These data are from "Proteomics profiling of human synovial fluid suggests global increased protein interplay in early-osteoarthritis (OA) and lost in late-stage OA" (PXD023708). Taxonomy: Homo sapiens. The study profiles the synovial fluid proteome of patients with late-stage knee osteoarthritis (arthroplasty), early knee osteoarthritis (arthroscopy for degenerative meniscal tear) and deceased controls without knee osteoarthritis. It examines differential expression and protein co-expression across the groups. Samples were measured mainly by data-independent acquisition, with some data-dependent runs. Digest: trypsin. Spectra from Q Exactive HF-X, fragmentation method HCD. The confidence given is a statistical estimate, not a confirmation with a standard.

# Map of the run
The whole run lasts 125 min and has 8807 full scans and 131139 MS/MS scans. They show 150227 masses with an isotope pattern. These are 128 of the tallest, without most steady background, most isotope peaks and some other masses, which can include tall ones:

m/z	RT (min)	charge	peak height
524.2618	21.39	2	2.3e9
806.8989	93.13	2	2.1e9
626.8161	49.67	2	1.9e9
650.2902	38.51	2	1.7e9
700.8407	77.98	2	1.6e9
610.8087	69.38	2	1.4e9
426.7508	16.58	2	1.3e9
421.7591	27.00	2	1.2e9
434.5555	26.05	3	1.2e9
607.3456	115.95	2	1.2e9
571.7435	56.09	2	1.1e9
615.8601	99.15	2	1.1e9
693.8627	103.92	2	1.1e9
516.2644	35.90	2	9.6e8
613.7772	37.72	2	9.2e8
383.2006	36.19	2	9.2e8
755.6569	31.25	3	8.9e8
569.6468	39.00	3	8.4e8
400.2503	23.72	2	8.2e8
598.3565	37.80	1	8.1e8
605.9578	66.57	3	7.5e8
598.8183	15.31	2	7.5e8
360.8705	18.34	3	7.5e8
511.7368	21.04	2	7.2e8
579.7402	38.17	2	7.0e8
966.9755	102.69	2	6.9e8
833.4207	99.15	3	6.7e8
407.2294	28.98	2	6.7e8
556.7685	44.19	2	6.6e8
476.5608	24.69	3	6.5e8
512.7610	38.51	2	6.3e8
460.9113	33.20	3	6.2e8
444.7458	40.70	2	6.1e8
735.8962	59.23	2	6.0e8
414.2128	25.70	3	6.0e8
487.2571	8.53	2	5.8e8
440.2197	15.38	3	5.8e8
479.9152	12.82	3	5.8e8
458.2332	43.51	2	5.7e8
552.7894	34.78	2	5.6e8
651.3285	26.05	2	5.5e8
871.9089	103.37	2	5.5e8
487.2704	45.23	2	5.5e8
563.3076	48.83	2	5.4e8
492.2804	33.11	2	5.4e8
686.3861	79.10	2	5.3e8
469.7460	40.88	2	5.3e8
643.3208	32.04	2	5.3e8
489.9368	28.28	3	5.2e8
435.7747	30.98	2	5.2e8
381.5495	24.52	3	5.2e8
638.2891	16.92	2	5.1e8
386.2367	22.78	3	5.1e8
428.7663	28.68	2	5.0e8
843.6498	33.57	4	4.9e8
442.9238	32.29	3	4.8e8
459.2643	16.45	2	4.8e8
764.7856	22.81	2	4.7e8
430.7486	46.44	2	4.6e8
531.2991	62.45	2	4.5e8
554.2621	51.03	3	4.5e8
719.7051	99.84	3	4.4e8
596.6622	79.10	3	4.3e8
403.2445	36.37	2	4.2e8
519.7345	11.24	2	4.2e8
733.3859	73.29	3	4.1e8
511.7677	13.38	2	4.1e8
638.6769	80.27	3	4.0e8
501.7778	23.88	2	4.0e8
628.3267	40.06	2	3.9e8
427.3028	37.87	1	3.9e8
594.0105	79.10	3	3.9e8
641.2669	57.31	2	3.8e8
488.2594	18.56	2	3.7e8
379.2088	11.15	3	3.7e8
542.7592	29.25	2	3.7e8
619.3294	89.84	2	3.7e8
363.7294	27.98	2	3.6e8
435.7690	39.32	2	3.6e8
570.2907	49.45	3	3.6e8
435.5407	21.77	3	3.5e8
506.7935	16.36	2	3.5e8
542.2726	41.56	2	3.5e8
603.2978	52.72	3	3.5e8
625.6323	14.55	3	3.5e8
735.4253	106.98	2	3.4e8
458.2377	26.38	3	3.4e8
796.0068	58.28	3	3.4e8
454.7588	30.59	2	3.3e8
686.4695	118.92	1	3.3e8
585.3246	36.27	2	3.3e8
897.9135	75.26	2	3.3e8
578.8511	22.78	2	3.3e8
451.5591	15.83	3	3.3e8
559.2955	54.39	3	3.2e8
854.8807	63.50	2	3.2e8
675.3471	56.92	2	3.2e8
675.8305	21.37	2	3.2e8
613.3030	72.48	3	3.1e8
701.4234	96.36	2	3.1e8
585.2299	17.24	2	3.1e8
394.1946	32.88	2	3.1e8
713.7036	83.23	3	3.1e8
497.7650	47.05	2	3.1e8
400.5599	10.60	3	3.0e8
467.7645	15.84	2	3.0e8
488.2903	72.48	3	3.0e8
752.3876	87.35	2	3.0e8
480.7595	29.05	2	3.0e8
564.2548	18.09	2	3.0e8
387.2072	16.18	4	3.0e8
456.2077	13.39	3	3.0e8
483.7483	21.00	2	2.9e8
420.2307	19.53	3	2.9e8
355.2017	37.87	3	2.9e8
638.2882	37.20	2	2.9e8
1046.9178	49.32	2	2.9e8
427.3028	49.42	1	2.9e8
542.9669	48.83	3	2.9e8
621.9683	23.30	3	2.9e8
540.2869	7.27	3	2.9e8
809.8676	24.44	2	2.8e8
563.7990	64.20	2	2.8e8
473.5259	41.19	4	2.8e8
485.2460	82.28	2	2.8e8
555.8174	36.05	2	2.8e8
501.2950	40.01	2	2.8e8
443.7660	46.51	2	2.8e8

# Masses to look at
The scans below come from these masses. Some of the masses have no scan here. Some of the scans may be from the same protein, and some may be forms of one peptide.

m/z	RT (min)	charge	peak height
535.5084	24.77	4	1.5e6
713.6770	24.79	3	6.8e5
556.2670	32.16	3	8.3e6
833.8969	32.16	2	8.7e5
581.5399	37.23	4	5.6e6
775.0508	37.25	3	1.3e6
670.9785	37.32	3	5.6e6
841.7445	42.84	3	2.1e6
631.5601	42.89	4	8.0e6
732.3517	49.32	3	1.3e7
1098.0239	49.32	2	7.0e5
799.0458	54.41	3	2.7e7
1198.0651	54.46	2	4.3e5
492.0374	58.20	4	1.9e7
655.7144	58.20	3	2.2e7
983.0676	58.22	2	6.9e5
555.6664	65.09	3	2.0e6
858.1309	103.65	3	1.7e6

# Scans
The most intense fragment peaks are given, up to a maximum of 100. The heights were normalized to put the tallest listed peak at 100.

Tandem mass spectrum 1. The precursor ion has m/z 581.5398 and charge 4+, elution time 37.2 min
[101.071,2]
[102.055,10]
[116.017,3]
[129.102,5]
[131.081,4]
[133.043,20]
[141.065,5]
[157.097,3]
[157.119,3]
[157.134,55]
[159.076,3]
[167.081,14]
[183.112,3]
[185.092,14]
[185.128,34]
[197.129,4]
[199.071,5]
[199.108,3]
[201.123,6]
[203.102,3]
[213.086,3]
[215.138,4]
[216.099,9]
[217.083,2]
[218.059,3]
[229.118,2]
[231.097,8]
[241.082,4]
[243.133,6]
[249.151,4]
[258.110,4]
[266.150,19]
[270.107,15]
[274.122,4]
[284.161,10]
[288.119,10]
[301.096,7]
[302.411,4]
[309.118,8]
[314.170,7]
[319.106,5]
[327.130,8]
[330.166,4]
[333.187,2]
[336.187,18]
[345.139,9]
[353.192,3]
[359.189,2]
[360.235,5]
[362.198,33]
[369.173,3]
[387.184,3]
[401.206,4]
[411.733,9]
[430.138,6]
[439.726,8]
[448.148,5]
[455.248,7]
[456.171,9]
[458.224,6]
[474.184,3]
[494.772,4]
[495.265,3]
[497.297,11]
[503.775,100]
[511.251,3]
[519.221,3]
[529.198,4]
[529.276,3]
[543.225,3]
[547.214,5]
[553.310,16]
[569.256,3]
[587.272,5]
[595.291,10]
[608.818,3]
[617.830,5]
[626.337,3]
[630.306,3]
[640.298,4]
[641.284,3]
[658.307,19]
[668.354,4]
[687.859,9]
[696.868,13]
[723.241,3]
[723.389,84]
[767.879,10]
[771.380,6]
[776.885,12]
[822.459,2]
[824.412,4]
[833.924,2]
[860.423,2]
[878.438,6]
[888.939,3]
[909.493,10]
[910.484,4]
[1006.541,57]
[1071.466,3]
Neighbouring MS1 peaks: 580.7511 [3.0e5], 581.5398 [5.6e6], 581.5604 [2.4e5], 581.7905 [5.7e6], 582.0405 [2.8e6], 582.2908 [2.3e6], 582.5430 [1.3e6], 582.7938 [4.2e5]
Possible identities: {"ALESQELC[Carbamidomethyl]GTEVPSVPEHGRK": "confident"}
Fragment annotation: 503.775 y9++; 723.389 y6+; 1006.541 y9+; 157.134 a2+; 185.128 b2+; 362.198 y6++; 133.043 immonium C(cam); 266.150 internal-VPS-H2O; 658.307 b6+; 336.187 y9+++; 553.310 y10++; 270.107 internal-GTE-H2O; 167.081 internal-PS-H2O; 185.092 internal-PS; 696.868 y13++; 776.885 y14++; 497.297 y4+; 767.879 y14-H2O++; 284.161 internal-VPS; 909.493 y8+; 102.055 immonium E; 288.119 internal-GTE; 345.139 internal-ESQ; 687.859 y13-H2O++; 216.099 internal-SQ; 411.733 y7++; 231.097 internal-TE; 327.130 internal-ESQ-H2O; 301.096 internal-C[Carbamidomethyl]GT-H2O; 455.248 y8++; 314.170 b3+; 201.123 internal-EV-CO; 458.224 internal-LESQ; 771.380 b7+; 243.133 internal-LE; 360.235 y3+; 617.830 y11++; 448.148 internal-C[Carbamidomethyl]GTE; 141.065 internal-GT-H2O; 199.071 internal-ES-H2O; 129.102 y1-H2O+; 319.106 internal-C[Carbamidomethyl]GT; 249.151 y4++; 640.298 b6-H2O+; 197.129 internal-VP; 330.166 internal-LES; 258.110 internal-QE; 215.138 internal-LE-CO; 668.354 y12++; 401.206 b4+; 824.412 y15-H2O++; 131.081 internal-GT-CO; 494.772 y9-H2O++; 274.122 internal-LC[Carbamidomethyl]; 511.251 b5-H2O+; 630.306 a6+; 157.097 internal-PS-CO; 218.059 internal-C[Carbamidomethyl]G; 608.818 y11-H2O++; 641.284 b6-NH3+; 1071.466 b10-H2O+; 888.939 y16-H2O++; 203.102 internal-TE-CO; 159.076 internal-GT; 213.086 internal-TE-H2O; 474.184 internal-ESQE; 353.192 y6-H2O++; 626.337 y5+; 495.265 y9-NH3++; 822.459 y7+; 217.083 internal-ES; 101.071 immonium Q; 229.118 internal-EV

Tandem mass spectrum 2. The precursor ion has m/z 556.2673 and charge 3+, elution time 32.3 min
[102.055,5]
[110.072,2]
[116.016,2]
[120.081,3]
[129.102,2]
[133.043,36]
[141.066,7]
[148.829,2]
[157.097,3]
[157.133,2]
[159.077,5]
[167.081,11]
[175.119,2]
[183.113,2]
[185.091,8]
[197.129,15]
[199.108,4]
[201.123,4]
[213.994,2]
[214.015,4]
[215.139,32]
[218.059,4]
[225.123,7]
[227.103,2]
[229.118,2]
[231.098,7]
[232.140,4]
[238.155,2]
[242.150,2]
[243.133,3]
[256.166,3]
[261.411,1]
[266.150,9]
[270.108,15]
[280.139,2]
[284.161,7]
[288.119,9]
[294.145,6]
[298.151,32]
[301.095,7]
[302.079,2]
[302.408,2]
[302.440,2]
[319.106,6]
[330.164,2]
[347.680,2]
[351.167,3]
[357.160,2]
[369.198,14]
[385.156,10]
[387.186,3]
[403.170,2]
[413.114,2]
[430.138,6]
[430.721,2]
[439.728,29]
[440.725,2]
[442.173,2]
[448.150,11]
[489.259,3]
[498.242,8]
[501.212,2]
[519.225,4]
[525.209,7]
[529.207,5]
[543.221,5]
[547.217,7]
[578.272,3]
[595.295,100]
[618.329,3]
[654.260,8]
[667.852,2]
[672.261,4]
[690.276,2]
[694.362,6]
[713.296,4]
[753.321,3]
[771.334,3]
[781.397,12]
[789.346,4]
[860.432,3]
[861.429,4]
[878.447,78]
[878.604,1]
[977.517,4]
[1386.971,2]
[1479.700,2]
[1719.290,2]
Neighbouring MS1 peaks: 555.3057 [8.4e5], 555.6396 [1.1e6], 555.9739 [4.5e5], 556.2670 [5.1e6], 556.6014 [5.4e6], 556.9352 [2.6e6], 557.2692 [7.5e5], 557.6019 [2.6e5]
Possible identities: {"ELC[Carbamidomethyl]GTEVPSVPEHGR": "confident"}
Fragment annotation: 595.295 y5+; 878.447 y8+; 133.043 immonium C(cam); 298.151 y5++; 215.139 a2+; 439.728 y8++; 270.108 internal-GTE-H2O; 197.129 internal-VP; 369.198 y3+; 781.397 y7+; 167.081 internal-PS-H2O; 448.150 internal-C[Carbamidomethyl]GTE; 385.156 b3-H2O+; 288.119 internal-GTE; 266.150 internal-VPS-H2O; 185.091 internal-PS; 498.242 y4+; 225.123 b2-H2O+; 284.161 internal-VPS; 301.095 internal-C[Carbamidomethyl]GT-H2O; 231.098 internal-TE; 141.066 internal-GT-H2O; 319.106 internal-C[Carbamidomethyl]GT; 694.362 y6+; 159.077 internal-GT; 102.055 a1+; 543.221 b5-H2O+; 218.059 internal-C[Carbamidomethyl]G; 672.261 b6-H2O+; 789.346 b7+; 977.517 y9+; 232.140 y2+; 201.123 internal-EV-CO; 199.108 internal-PE-CO; 243.133 b2+; 157.097 internal-PS-CO; 771.334 b7-H2O+; 578.272 y5-NH3+; 489.259 y9++; 387.186 internal-GTEV; 860.432 y8-H2O+; 110.072 immonium H; 690.276 b6+; 175.119 y1+; 430.721 y8-H2O++; 330.164 internal-TEV; 229.118 internal-EV; 442.173 b4-H2O+; 227.103 internal-PE

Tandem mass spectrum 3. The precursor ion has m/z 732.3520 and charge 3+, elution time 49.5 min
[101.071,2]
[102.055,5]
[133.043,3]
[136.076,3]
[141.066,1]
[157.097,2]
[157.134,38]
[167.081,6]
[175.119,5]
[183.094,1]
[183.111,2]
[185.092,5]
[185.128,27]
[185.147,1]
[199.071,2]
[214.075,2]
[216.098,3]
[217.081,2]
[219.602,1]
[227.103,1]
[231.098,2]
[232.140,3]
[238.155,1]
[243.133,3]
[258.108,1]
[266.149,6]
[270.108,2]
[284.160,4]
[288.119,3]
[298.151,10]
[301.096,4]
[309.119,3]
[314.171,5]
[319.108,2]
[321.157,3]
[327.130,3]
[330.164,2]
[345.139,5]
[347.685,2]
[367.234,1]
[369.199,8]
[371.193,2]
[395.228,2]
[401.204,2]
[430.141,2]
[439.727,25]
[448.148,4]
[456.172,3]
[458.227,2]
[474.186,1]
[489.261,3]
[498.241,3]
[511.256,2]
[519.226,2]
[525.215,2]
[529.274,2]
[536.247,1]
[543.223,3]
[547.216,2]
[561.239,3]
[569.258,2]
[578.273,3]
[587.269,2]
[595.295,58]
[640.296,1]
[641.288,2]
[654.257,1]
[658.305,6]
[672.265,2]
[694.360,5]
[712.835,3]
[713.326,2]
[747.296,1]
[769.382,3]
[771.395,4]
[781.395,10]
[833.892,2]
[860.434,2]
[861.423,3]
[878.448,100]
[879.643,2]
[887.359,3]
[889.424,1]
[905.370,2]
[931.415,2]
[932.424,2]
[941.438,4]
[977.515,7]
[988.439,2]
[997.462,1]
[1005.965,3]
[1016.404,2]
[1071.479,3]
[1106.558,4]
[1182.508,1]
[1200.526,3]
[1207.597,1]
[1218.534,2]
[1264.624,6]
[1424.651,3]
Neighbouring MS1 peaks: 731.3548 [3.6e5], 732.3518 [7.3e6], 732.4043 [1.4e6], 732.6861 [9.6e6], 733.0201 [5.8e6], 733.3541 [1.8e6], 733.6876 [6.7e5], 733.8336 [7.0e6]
Relative to scan 1, this peptide measures about 128.10 Da lighter. The peaks in common include that scan's b2+, b3+, b4+, b6+ and b7+. Moved by the same mass, divided by the ion's charge: scan 1's y3+ to 232.140 (y2+ here), y4+ to 369.199 (y3+ here), y5+ to 498.241 (y4+ here), y6+ to 595.295 (y5+ here), y6++ to 298.151 (y5++ here).
Possible identities: {"ALESQELC[Carbamidomethyl]GTEVPSVPEHGR": "confident"}
Fragment annotation: 878.448 y8+; 595.295 y5+; 157.134 a2+; 185.128 b2+; 439.727 y8++; 781.395 y7+; 298.151 y5++; 369.199 y3+; 977.515 y9+; 167.081 internal-PS-H2O; 658.305 b6+; 1264.624 y12+; 266.149 internal-VPS-H2O; 185.092 internal-PS; 345.139 internal-ESQ; 314.171 b3+; 102.055 immonium E; 694.360 y6+; 175.119 y1+; 1106.558 y10+; 301.096 internal-C[Carbamidomethyl]GT-H2O; 941.438 y17++; 284.160 internal-VPS; 448.148 internal-C[Carbamidomethyl]GTE; 771.395 b7+; 1200.526 b11-H2O+; 578.273 y5-NH3+; 327.130 internal-ESQ-H2O; 1005.965 y18++; 288.119 internal-GTE; 133.043 immonium C(cam); 232.140 y2+; 1424.651 y13+; 243.133 internal-LE; 861.423 y8-NH3+; 489.261 y9++; 216.098 internal-SQ; 712.835 y13++; 1071.479 b10-H2O+; 769.382 y14++; 498.241 y4+; 988.439 b9+; 270.108 internal-GTE-H2O; 157.097 internal-PS-CO; 860.434 y8-H2O+; 319.108 internal-C[Carbamidomethyl]GT; 401.204 b4+; 833.892 y15++; 1218.534 b11+; 231.098 internal-TE; 199.071 internal-ES-H2O; 931.415 b8+; 347.685 y6++; 330.164 internal-LES; 458.227 internal-LESQ; 511.256 b5-H2O+; 101.071 immonium Q; 371.193 internal-QEL; 217.081 internal-ES; 474.186 internal-ESQE; 1207.597 y11+; 258.108 internal-QE; 227.103 internal-PE; 640.296 b6-H2O+

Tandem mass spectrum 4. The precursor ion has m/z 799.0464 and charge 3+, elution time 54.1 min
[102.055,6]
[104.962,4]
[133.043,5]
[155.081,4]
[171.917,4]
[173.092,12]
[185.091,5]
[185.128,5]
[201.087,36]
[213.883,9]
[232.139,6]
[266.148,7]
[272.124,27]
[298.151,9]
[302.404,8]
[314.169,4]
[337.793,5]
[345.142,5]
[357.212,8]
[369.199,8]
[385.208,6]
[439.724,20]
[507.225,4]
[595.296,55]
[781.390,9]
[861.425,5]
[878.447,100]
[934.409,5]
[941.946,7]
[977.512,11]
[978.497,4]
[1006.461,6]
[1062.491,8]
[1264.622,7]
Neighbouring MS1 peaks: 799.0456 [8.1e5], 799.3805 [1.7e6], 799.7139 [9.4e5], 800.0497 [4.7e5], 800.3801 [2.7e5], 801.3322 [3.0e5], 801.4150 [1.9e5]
Against scan 3, this peptide measures about 200.08 Da heavier. Shared peaks include that scan's y3+, y5+, y5++, y7+, y8+, y8++, y9+ and y12+. Shifted by that mass: that scan's b2+ to 385.208 (b4+ here).
Possible identities: {"AEALESQELC[Carbamidomethyl]GTEVPSVPEHGR": "probable"}
Fragment annotation: 878.447 y8+; 595.296 y5+; 201.087 b2+; 272.124 b3+; 439.724 y8++; 173.092 a2+; 977.512 y9+; 298.151 y5++; 781.390 y7+; 1062.491 y19++; 369.199 y3+; 357.212 a4+; 1264.622 y12+; 232.139 y2+; 385.208 b4+; 102.055 immonium E; 133.043 immonium C(cam); 345.142 internal-ESQ; 861.425 y8-NH3+; 185.091 internal-PS; 185.128 internal-AL; 314.169 internal-EAL

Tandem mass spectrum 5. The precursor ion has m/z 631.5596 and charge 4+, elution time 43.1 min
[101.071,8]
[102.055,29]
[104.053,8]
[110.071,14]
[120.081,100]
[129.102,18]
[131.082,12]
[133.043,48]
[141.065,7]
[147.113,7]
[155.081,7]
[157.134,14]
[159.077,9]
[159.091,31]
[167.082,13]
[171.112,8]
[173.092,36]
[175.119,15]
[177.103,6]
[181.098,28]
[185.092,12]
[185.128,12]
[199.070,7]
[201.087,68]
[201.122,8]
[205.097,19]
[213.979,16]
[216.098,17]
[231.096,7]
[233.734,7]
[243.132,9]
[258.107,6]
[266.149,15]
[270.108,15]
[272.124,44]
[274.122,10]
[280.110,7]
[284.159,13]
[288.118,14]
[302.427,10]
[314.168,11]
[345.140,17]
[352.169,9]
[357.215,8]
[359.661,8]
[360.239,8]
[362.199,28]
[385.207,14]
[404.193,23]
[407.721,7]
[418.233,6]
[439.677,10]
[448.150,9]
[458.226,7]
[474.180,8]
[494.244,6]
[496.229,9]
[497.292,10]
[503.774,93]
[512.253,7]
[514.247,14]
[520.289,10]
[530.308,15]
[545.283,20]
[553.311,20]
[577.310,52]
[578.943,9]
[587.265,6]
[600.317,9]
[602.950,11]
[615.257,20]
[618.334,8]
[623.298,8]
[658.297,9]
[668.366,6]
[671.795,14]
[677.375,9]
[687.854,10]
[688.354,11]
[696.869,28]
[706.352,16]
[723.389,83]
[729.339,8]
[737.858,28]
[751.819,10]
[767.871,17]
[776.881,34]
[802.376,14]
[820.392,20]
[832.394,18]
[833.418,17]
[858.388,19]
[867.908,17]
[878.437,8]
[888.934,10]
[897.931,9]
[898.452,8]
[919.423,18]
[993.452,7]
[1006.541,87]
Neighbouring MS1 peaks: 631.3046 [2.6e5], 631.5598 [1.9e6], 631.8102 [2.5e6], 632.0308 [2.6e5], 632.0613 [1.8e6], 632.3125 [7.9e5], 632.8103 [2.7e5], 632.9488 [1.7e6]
Compared with scan 4, the neutral mass is about 128.09 Da heavier. Recurring here: that scan's b2+, b3+ and b4+. Moved by the same mass, divided by the ion's charge: scan 4's y2+ to 360.239 (y3+ here), y3+ to 497.292 (y4+ here), y5+ to 723.389 (y6+ here), y5++ to 362.199 (y6++ here), y8+ to 1006.541 (y9+ here).
Possible identities: {"AEALESQELC[Carbamidomethyl]GTEVPSVPEHGRK": "confident"}
Fragment annotation: 503.774 y9++; 1006.541 y9+; 723.389 y6+; 201.087 b2+; 133.043 immonium C(cam); 272.124 b3+; 173.092 a2+; 776.881 y14++; 102.055 immonium E; 696.869 y13++; 362.199 y6++; 553.311 y10++; 858.388 b8+; 129.102 y1-H2O+; 216.098 internal-SQ; 345.140 internal-ESQ; 833.418 y15++; 767.871 y14-H2O++; 706.352 y6-NH3+; 270.108 internal-GTE-H2O; 266.149 internal-VPS-H2O; 110.071 immonium H; 288.118 internal-GTE; 157.134 internal-AL-CO; 514.247 b5+; 385.207 b4+; 167.082 internal-PS-H2O; 284.159 internal-VPS; 185.092 internal-PS; 185.128 internal-AL; 131.082 internal-GT-CO; 688.354 y13-NH3++; 314.168 internal-EAL; 497.292 y4+; 274.122 internal-LC[Carbamidomethyl]; 687.854 y13-H2O++; 888.934 y16-H2O++; 159.077 internal-GT; 448.150 internal-C[Carbamidomethyl]GTE; 897.931 y16++; 243.132 internal-LE; 729.339 b7+; 360.239 y3+; 101.071 immonium Q; 357.215 a4+; 474.180 internal-ESQE; 147.113 y1+; 231.096 internal-TE; 141.065 internal-GT-H2O; 458.226 internal-LESQ; 258.107 internal-QE; 668.366 y12++

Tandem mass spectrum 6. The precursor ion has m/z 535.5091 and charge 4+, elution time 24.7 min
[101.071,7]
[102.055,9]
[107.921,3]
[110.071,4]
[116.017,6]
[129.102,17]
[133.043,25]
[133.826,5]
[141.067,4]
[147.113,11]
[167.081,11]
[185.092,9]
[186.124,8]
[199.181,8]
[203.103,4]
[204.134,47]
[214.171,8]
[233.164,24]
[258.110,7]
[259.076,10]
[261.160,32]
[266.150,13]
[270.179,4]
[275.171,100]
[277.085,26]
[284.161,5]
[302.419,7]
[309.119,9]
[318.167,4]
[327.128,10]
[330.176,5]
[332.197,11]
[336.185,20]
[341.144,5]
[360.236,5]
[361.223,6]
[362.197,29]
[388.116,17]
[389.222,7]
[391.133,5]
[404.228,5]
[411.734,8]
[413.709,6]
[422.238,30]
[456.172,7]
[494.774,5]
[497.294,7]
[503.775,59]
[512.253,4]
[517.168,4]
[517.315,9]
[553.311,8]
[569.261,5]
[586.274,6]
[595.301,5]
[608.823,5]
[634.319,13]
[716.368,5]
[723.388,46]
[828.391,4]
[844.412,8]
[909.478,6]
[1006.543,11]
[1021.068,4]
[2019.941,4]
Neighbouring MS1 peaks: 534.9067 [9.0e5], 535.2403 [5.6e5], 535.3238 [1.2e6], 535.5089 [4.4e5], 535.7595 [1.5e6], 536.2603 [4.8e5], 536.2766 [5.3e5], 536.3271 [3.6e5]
Relative to scan 1, the neutral mass is about 184.12 Da lighter. Shared peaks include scan 1's y4+, y6+, y6++, y7++, y9+, y9++, y9+++ and y10++.
Possible identities: {"ESQELC[Carbamidomethyl]GTEVPSVPEHGRK": "probable"}
Fragment annotation: 503.775 y9++; 723.388 y6+; 362.197 y6++; 133.043 immonium C(cam); 336.185 y9+++; 129.102 y1-H2O+; 266.150 internal-VPS-H2O; 147.113 y1+; 1006.543 y9+; 327.128 b3-H2O+; 102.055 a1+; 411.734 y7++; 553.311 y10++; 456.172 b4-H2O+; 497.294 y4+; 101.071 immonium Q; 608.823 y11-H2O++; 569.261 b5-H2O+; 494.774 y9-H2O++; 360.236 y3+; 284.161 internal-VPS; 110.071 immonium H

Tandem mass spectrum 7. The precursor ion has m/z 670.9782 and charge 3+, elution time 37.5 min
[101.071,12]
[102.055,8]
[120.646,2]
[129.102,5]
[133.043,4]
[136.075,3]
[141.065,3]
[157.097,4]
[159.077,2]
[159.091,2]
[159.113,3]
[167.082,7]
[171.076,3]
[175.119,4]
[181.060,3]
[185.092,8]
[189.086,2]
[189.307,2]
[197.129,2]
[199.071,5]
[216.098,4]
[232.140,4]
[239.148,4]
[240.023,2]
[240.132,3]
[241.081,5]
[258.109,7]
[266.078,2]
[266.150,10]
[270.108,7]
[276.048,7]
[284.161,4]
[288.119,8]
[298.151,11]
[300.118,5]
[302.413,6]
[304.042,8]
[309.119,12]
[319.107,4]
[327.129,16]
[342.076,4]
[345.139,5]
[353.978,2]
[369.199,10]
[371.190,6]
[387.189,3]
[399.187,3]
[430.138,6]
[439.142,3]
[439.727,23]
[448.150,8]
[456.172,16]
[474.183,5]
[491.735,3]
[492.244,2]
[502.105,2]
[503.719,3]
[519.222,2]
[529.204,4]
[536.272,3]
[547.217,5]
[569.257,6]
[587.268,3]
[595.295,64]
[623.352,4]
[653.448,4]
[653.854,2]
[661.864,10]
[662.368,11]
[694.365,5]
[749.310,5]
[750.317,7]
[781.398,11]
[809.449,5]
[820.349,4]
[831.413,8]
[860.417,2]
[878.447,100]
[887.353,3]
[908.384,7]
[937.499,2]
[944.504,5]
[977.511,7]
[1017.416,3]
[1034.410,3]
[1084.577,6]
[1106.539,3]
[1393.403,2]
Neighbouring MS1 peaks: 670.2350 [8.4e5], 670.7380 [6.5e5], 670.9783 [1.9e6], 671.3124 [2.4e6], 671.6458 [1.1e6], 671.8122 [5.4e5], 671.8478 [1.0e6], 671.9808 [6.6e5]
Against scan 6, this peptide measures about 128.09 Da lighter. Moved by the same mass, divided by the ion's charge: that scan's y3+ to 232.140 (y2+ here), y4+ to 369.199 (y3+ here), y6+ to 595.295 (y5+ here), y6++ to 298.151 (y5++ here), y9+ to 878.447 (y8+ here).
Possible identities: {"ESQELC[Carbamidomethyl]GTEVPSVPEHGR": "confident"}
Fragment annotation: 878.447 y8+; 595.295 y5+; 439.727 y8++; 456.172 b4-H2O+; 327.129 b3-H2O+; 101.071 immonium Q; 781.398 y7+; 298.151 y5++; 369.199 y3+; 266.150 internal-VPS-H2O; 185.092 internal-PS; 448.150 internal-C[Carbamidomethyl]GTE; 102.055 a1+; 288.119 internal-GTE; 258.109 internal-QE; 977.511 y9+; 270.108 internal-GTE-H2O; 167.082 internal-PS-H2O; 371.190 internal-QEL; 569.257 b5-H2O+; 474.183 b4+; 345.139 b3+; 199.071 b2-H2O+; 694.365 y6+; 319.107 internal-C[Carbamidomethyl]GT; 175.119 y1+; 157.097 internal-PS-CO; 133.043 immonium C(cam); 284.161 internal-VPS; 232.140 y2+; 216.098 internal-SQ; 1034.410 b9+; 587.268 b5+; 387.189 internal-GTEV; 887.353 b8-H2O+; 141.065 internal-GT-H2O; 197.129 internal-VP; 159.077 internal-GT; 189.086 a2+

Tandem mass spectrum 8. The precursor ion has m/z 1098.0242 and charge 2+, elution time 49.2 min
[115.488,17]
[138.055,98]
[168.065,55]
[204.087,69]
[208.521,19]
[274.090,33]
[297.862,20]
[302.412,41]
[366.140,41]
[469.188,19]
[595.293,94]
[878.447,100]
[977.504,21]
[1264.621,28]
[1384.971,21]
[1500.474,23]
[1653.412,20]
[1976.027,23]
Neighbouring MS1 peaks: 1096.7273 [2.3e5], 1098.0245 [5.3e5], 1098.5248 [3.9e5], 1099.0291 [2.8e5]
The same neutral mass as scan 3, at another charge and at about the same time. The peaks in common include that scan's y5+, y8+, y9+ and y12+.
Possible identities: {"ALESQELC[Carbamidomethyl]GTEVPSVPEHGR": "possible"}
Fragment annotation: 878.447 y8+; 595.293 y5+; 1264.621 y12+; 977.504 y9+

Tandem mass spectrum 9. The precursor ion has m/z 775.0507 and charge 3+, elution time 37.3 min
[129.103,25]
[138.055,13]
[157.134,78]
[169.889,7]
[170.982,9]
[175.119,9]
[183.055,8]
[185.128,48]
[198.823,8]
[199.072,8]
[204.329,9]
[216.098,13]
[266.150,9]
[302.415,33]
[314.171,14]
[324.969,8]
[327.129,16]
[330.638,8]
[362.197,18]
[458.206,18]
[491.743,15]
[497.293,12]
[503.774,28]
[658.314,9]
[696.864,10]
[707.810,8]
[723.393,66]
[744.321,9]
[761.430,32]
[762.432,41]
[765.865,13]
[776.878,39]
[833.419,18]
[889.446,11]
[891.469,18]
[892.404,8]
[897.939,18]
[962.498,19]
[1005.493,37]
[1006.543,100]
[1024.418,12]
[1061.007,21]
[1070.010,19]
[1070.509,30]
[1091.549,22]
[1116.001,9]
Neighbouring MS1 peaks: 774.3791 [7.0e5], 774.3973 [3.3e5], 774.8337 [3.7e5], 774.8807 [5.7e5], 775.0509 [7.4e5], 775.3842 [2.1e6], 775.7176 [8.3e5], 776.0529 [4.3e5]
The same neutral mass as scan 1, in a different charge state and at about the same time. Recurring here: that scan's b3+, y4+, y6+, y6++, y9+, y9++, y13++ and y14++.
Possible identities: {"ALESQELC[Carbamidomethyl]GTEVPSVPEHGRK": "probable"}
Fragment annotation: 1006.543 y9+; 157.134 a2+; 723.393 y6+; 185.128 b2+; 776.878 y14++; 1005.493 y18++; 1070.509 y19++ 13C; 503.774 y9++; 129.103 y1-H2O+; 1061.007 y19-H2O++; 1070.010 y19++; 362.197 y6++; 833.419 y15++; 897.939 y16++; 314.171 b3+; 216.098 internal-SQ; 497.293 y4+; 696.864 y13++

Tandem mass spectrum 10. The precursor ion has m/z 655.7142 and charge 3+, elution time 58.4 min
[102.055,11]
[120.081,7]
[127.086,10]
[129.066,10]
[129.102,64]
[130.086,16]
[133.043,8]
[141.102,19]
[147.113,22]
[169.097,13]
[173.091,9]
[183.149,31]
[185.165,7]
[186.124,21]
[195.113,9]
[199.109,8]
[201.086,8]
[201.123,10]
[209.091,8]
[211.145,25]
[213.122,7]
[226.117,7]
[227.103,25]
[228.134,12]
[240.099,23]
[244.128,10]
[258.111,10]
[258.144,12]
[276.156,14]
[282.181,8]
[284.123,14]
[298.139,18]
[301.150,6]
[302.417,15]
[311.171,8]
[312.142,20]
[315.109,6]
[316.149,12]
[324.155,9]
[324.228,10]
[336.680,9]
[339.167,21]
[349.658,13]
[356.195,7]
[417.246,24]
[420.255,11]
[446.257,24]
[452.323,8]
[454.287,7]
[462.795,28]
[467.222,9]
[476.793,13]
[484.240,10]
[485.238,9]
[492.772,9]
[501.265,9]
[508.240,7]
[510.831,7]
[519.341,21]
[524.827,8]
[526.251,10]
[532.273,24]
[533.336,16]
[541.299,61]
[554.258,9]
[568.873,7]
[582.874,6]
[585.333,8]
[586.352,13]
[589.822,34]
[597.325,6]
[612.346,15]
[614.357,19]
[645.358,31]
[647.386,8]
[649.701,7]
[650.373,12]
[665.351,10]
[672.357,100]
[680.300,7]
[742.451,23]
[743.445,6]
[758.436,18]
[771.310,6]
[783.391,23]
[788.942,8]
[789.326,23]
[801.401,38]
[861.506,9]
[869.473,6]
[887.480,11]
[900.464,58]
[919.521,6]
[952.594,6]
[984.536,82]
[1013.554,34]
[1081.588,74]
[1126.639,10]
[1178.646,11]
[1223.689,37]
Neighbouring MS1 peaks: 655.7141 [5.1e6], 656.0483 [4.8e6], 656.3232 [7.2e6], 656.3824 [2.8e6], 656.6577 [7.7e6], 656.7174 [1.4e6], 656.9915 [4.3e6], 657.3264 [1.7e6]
Possible identities: {"K[Carbamidomethyl]DTVIKPLLVEPEGLEK": "possible", "[Carbamidomethyl]-KDTVIKPLLVEPEGLEK": "unlikely"}
Fragment annotation (top candidate): 672.357 y6+; 129.102 y1-H2O+; 900.464 y8+; 801.401 y7+; 1223.689 y11+; 1013.554 y9+; 446.257 y4+; 742.451 b6+; 783.391 y7-H2O+; 147.113 y1+; 614.357 b5+; 298.139 internal-DTV-H2O; 130.086 y1-NH3+; 533.336 b9++; 612.346 y11++; 276.156 y2+; 284.123 b2-NH3+; 476.793 b8++; 586.352 a5+; 258.144 y2-H2O+; 316.149 internal-DTV; 420.255 b7++; 102.055 immonium E; 526.251 internal-PEGLE; 324.228 internal-PLL; 1126.639 y10+; 484.240 b4-NH3+; 336.680 y6++; 501.265 b4+; 524.827 b9-NH3++; 647.386 b11++; 788.942 b14++; 452.323 internal-IKPL; 649.701 p-H2O+++; 597.325 b5-NH3+; 301.150 b2+; 582.874 b10++; 952.594 b8+

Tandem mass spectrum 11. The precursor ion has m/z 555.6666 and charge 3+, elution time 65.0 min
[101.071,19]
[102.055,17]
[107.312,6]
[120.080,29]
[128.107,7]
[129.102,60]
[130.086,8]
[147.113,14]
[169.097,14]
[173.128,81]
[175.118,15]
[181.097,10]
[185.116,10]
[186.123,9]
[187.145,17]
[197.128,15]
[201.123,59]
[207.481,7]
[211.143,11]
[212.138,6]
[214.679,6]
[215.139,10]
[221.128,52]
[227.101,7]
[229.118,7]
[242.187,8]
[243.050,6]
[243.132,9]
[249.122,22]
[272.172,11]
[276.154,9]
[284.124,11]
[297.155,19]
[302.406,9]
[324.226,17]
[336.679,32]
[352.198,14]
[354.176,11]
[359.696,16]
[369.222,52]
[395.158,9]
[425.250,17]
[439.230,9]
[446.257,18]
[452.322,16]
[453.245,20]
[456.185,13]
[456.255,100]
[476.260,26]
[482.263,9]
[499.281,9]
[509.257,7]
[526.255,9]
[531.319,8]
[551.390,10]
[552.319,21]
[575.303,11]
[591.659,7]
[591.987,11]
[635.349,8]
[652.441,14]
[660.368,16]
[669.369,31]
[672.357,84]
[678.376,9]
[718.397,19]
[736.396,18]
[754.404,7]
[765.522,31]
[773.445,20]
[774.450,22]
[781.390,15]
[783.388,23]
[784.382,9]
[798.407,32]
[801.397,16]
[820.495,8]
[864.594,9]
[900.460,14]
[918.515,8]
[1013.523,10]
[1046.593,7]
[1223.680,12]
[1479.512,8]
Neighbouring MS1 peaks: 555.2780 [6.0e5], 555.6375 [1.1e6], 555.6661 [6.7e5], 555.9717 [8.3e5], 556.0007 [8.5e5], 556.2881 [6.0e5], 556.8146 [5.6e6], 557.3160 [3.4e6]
Possible identities: {"TVIKPLLVEPEGLEK": "confident"}
Fragment annotation: 672.357 y6+; 173.128 a2+; 129.102 y1-H2O+; 201.123 b2+; 336.679 y6++; 765.522 b7+; 783.388 y7-H2O+; 446.257 y4+; 102.055 immonium E; 324.226 internal-PLL; 452.322 internal-IKPL; 801.397 y7+; 147.113 y1+; 900.460 y8+; 652.441 b6+; 1223.680 y11+; 575.303 y5+; 284.124 internal-PEG; 276.154 y2+; 864.594 b8+; 784.382 y7-NH3+; 130.086 y1-NH3+

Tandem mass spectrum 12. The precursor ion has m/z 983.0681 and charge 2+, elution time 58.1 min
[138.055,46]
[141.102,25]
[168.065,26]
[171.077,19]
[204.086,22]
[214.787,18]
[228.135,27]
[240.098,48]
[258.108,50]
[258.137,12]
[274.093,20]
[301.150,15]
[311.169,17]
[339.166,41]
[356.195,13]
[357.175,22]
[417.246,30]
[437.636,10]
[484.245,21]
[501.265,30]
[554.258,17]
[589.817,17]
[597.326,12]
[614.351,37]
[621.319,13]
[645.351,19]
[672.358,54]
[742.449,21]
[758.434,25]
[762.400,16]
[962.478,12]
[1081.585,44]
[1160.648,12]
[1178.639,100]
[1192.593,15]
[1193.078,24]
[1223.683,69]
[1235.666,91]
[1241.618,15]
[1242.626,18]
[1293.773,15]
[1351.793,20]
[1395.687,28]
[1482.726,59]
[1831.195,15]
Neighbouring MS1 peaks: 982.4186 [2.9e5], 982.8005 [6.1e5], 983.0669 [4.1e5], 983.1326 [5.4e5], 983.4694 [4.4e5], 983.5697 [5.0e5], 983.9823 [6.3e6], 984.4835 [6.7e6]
Possible identities: {"K[Carbamidomethyl]DTVIKPLLVEPEGLEK": "unlikely"}
Fragment annotation: 1223.683 y11+; 672.358 y6+; 614.351 b5+; 501.265 b4+; 742.449 b6+; 484.245 b4-NH3+; 1351.793 y12+; 301.150 b2+; 1293.773 b11+; 597.326 b5-NH3+

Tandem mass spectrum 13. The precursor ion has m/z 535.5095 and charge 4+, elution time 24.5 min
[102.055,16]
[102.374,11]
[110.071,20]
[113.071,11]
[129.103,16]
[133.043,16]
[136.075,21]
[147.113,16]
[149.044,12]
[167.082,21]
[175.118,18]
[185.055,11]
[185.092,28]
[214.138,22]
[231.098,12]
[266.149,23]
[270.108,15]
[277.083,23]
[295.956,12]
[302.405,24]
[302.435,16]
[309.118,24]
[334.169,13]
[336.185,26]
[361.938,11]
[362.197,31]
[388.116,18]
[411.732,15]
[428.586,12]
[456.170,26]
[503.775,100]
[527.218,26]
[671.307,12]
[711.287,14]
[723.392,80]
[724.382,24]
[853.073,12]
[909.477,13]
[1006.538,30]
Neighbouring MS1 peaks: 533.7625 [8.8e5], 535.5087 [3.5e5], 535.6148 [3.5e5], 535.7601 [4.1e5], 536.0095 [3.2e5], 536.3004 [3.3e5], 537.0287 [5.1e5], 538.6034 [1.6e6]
The same precursor as scan 6 and at about the same time. Recurring here: scan 6's y1+, y6+, y6++, y7++, y9+, y9++ and y9+++.
Possible identities: {"ESQELC[Carbamidomethyl]GTEVPSVPEHGRK": "probable"}
Fragment annotation: 503.775 y9++; 723.392 y6+; 362.197 y6++; 1006.538 y9+; 185.092 internal-PS; 336.185 y9+++; 456.170 b4-H2O+; 167.082 internal-PS-H2O; 110.071 immonium H; 129.103 y1-H2O+; 133.043 immonium C(cam); 147.113 y1+; 102.055 a1+; 411.732 y7++; 909.477 y8+; 231.098 internal-TE

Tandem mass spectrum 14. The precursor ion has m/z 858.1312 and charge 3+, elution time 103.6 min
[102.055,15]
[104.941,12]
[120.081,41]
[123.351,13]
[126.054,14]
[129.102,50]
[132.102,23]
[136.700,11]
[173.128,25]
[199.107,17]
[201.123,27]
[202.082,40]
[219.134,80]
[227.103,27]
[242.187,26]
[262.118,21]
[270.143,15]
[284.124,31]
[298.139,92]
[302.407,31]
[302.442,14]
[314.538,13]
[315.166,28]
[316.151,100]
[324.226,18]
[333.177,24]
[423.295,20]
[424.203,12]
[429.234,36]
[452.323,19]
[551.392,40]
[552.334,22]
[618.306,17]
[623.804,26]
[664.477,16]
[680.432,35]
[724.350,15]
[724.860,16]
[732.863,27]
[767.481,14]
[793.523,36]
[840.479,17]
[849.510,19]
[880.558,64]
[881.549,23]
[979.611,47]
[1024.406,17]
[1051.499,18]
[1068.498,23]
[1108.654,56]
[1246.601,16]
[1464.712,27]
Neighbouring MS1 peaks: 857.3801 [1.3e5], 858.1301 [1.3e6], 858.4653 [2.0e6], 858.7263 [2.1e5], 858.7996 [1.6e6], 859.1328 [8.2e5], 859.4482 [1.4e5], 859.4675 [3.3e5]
Possible identities: {"DTVIKPLLVEPEGLEKETTFNSL": "probable"}
Fragment annotation: 316.151 b3+; 298.139 b3-H2O+; 219.134 y2+; 880.558 b8+; 1108.654 b10+; 979.611 b9+; 120.081 immonium F; 202.082 internal-NS; 429.234 b4+; 284.124 internal-PEG; 315.166 y3-H2O+; 732.863 y13++; 201.123 y2-H2O+; 1464.712 y13+; 227.103 internal-EP; 242.187 internal-IK; 333.177 y3+; 132.102 y1+; 262.118 internal-FN; 423.295 internal-PLLV; 452.323 internal-IKPL; 1051.499 y9-NH3+; 324.226 internal-PLL; 199.107 internal-EP-CO; 102.055 immonium E; 724.350 y13-NH3++

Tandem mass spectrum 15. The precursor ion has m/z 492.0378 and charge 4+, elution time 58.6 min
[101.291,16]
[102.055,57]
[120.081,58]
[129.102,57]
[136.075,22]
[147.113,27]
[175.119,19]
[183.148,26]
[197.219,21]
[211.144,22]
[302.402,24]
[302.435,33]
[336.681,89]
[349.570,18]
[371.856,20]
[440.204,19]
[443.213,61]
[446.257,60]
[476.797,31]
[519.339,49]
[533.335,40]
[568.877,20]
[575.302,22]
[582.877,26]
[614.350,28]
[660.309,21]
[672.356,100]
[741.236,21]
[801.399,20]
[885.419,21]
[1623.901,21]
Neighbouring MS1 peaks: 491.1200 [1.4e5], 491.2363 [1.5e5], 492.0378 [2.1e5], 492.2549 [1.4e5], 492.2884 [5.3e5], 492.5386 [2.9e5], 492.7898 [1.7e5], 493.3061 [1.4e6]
Possible identities: {"K[Carbamidomethyl]DTVIKPLLVEPEGLEK": "possible", "KD[Carbamidomethyl]TVIKPLLVEPEGLEK": "unlikely", "KDTVIK[Carbamidomethyl]PLLVEPEGLEK": "unlikely"}
Fragment annotation (top candidate): 672.356 y6+; 336.681 y6++; 446.257 y4+; 102.055 immonium E; 129.102 y1-H2O+; 533.335 b9++; 476.797 b8++; 614.350 b5+; 147.113 y1+; 183.148 internal-PL-CO; 582.877 b10++; 575.302 y5+; 211.144 internal-PL; 801.399 y7+

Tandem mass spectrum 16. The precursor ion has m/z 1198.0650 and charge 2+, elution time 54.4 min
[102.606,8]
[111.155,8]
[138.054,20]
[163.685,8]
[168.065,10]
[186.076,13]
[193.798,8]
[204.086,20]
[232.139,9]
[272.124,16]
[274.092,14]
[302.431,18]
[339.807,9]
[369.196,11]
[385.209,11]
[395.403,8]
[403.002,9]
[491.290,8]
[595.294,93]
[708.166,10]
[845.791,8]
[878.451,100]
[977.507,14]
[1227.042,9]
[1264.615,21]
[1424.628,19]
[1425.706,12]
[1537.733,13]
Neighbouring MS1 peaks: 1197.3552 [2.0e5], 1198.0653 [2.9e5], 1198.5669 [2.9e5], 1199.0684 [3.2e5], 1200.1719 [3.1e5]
The same neutral mass as scan 4, at another charge and at about the same time. Recurring here: scan 4's b3+, b4+, y2+, y3+, y5+, y8+, y9+ and y12+.
Possible identities: {"AEALESQELC[Carbamidomethyl]GTEVPSVPEHGR": "probable"}
Fragment annotation: 878.451 y8+; 595.294 y5+; 1264.615 y12+; 1424.628 y13+; 272.124 b3+; 977.507 y9+; 1537.733 y14+; 369.196 y3+; 385.209 b4+; 232.139 y2+

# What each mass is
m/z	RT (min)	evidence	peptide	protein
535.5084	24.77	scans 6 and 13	ESQELC[Carbamidomethyl]GTEVPSVPEHGRK	A2M
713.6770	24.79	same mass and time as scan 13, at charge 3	ESQELC[Carbamidomethyl]GTEVPSVPEHGRK	A2M
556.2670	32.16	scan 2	ELC[Carbamidomethyl]GTEVPSVPEHGR	A2M
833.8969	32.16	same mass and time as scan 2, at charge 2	ELC[Carbamidomethyl]GTEVPSVPEHGR	A2M
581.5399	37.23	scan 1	ALESQELC[Carbamidomethyl]GTEVPSVPEHGRK	A2M
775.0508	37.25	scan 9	ALESQELC[Carbamidomethyl]GTEVPSVPEHGRK	A2M
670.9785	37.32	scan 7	ESQELC[Carbamidomethyl]GTEVPSVPEHGR	A2M
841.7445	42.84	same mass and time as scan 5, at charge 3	AEALESQELC[Carbamidomethyl]GTEVPSVPEHGRK	A2M
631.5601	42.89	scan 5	AEALESQELC[Carbamidomethyl]GTEVPSVPEHGRK	A2M
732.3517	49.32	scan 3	ALESQELC[Carbamidomethyl]GTEVPSVPEHGR	A2M
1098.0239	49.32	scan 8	ALESQELC[Carbamidomethyl]GTEVPSVPEHGR (uncertain)	A2M, if the peptide is right
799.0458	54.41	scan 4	AEALESQELC[Carbamidomethyl]GTEVPSVPEHGR	A2M
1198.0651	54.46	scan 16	AEALESQELC[Carbamidomethyl]GTEVPSVPEHGR	A2M
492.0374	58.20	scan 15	K[Carbamidomethyl]DTVIKPLLVEPEGLEK (only a guess)	A2M, if the peptide is right
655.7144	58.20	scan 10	K[Carbamidomethyl]DTVIKPLLVEPEGLEK (uncertain)	A2M, if the peptide is right
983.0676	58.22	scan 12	K[Carbamidomethyl]DTVIKPLLVEPEGLEK (only a guess)	A2M, if the peptide is right
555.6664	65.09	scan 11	TVIKPLLVEPEGLEK	A2M
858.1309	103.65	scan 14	DTVIKPLLVEPEGLEKETTFNSL	A2M

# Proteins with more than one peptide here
- Scans 1, 2, 3, 4, 5, 6, 7, 9, 11, 13, 14 and 16: 9 peptides of Alpha-2-macroglobulin (A2M, P01023). These scans cover residues 874-919 of its 1474 residues. Scans 8, 10, 12 and 15 may belong here too.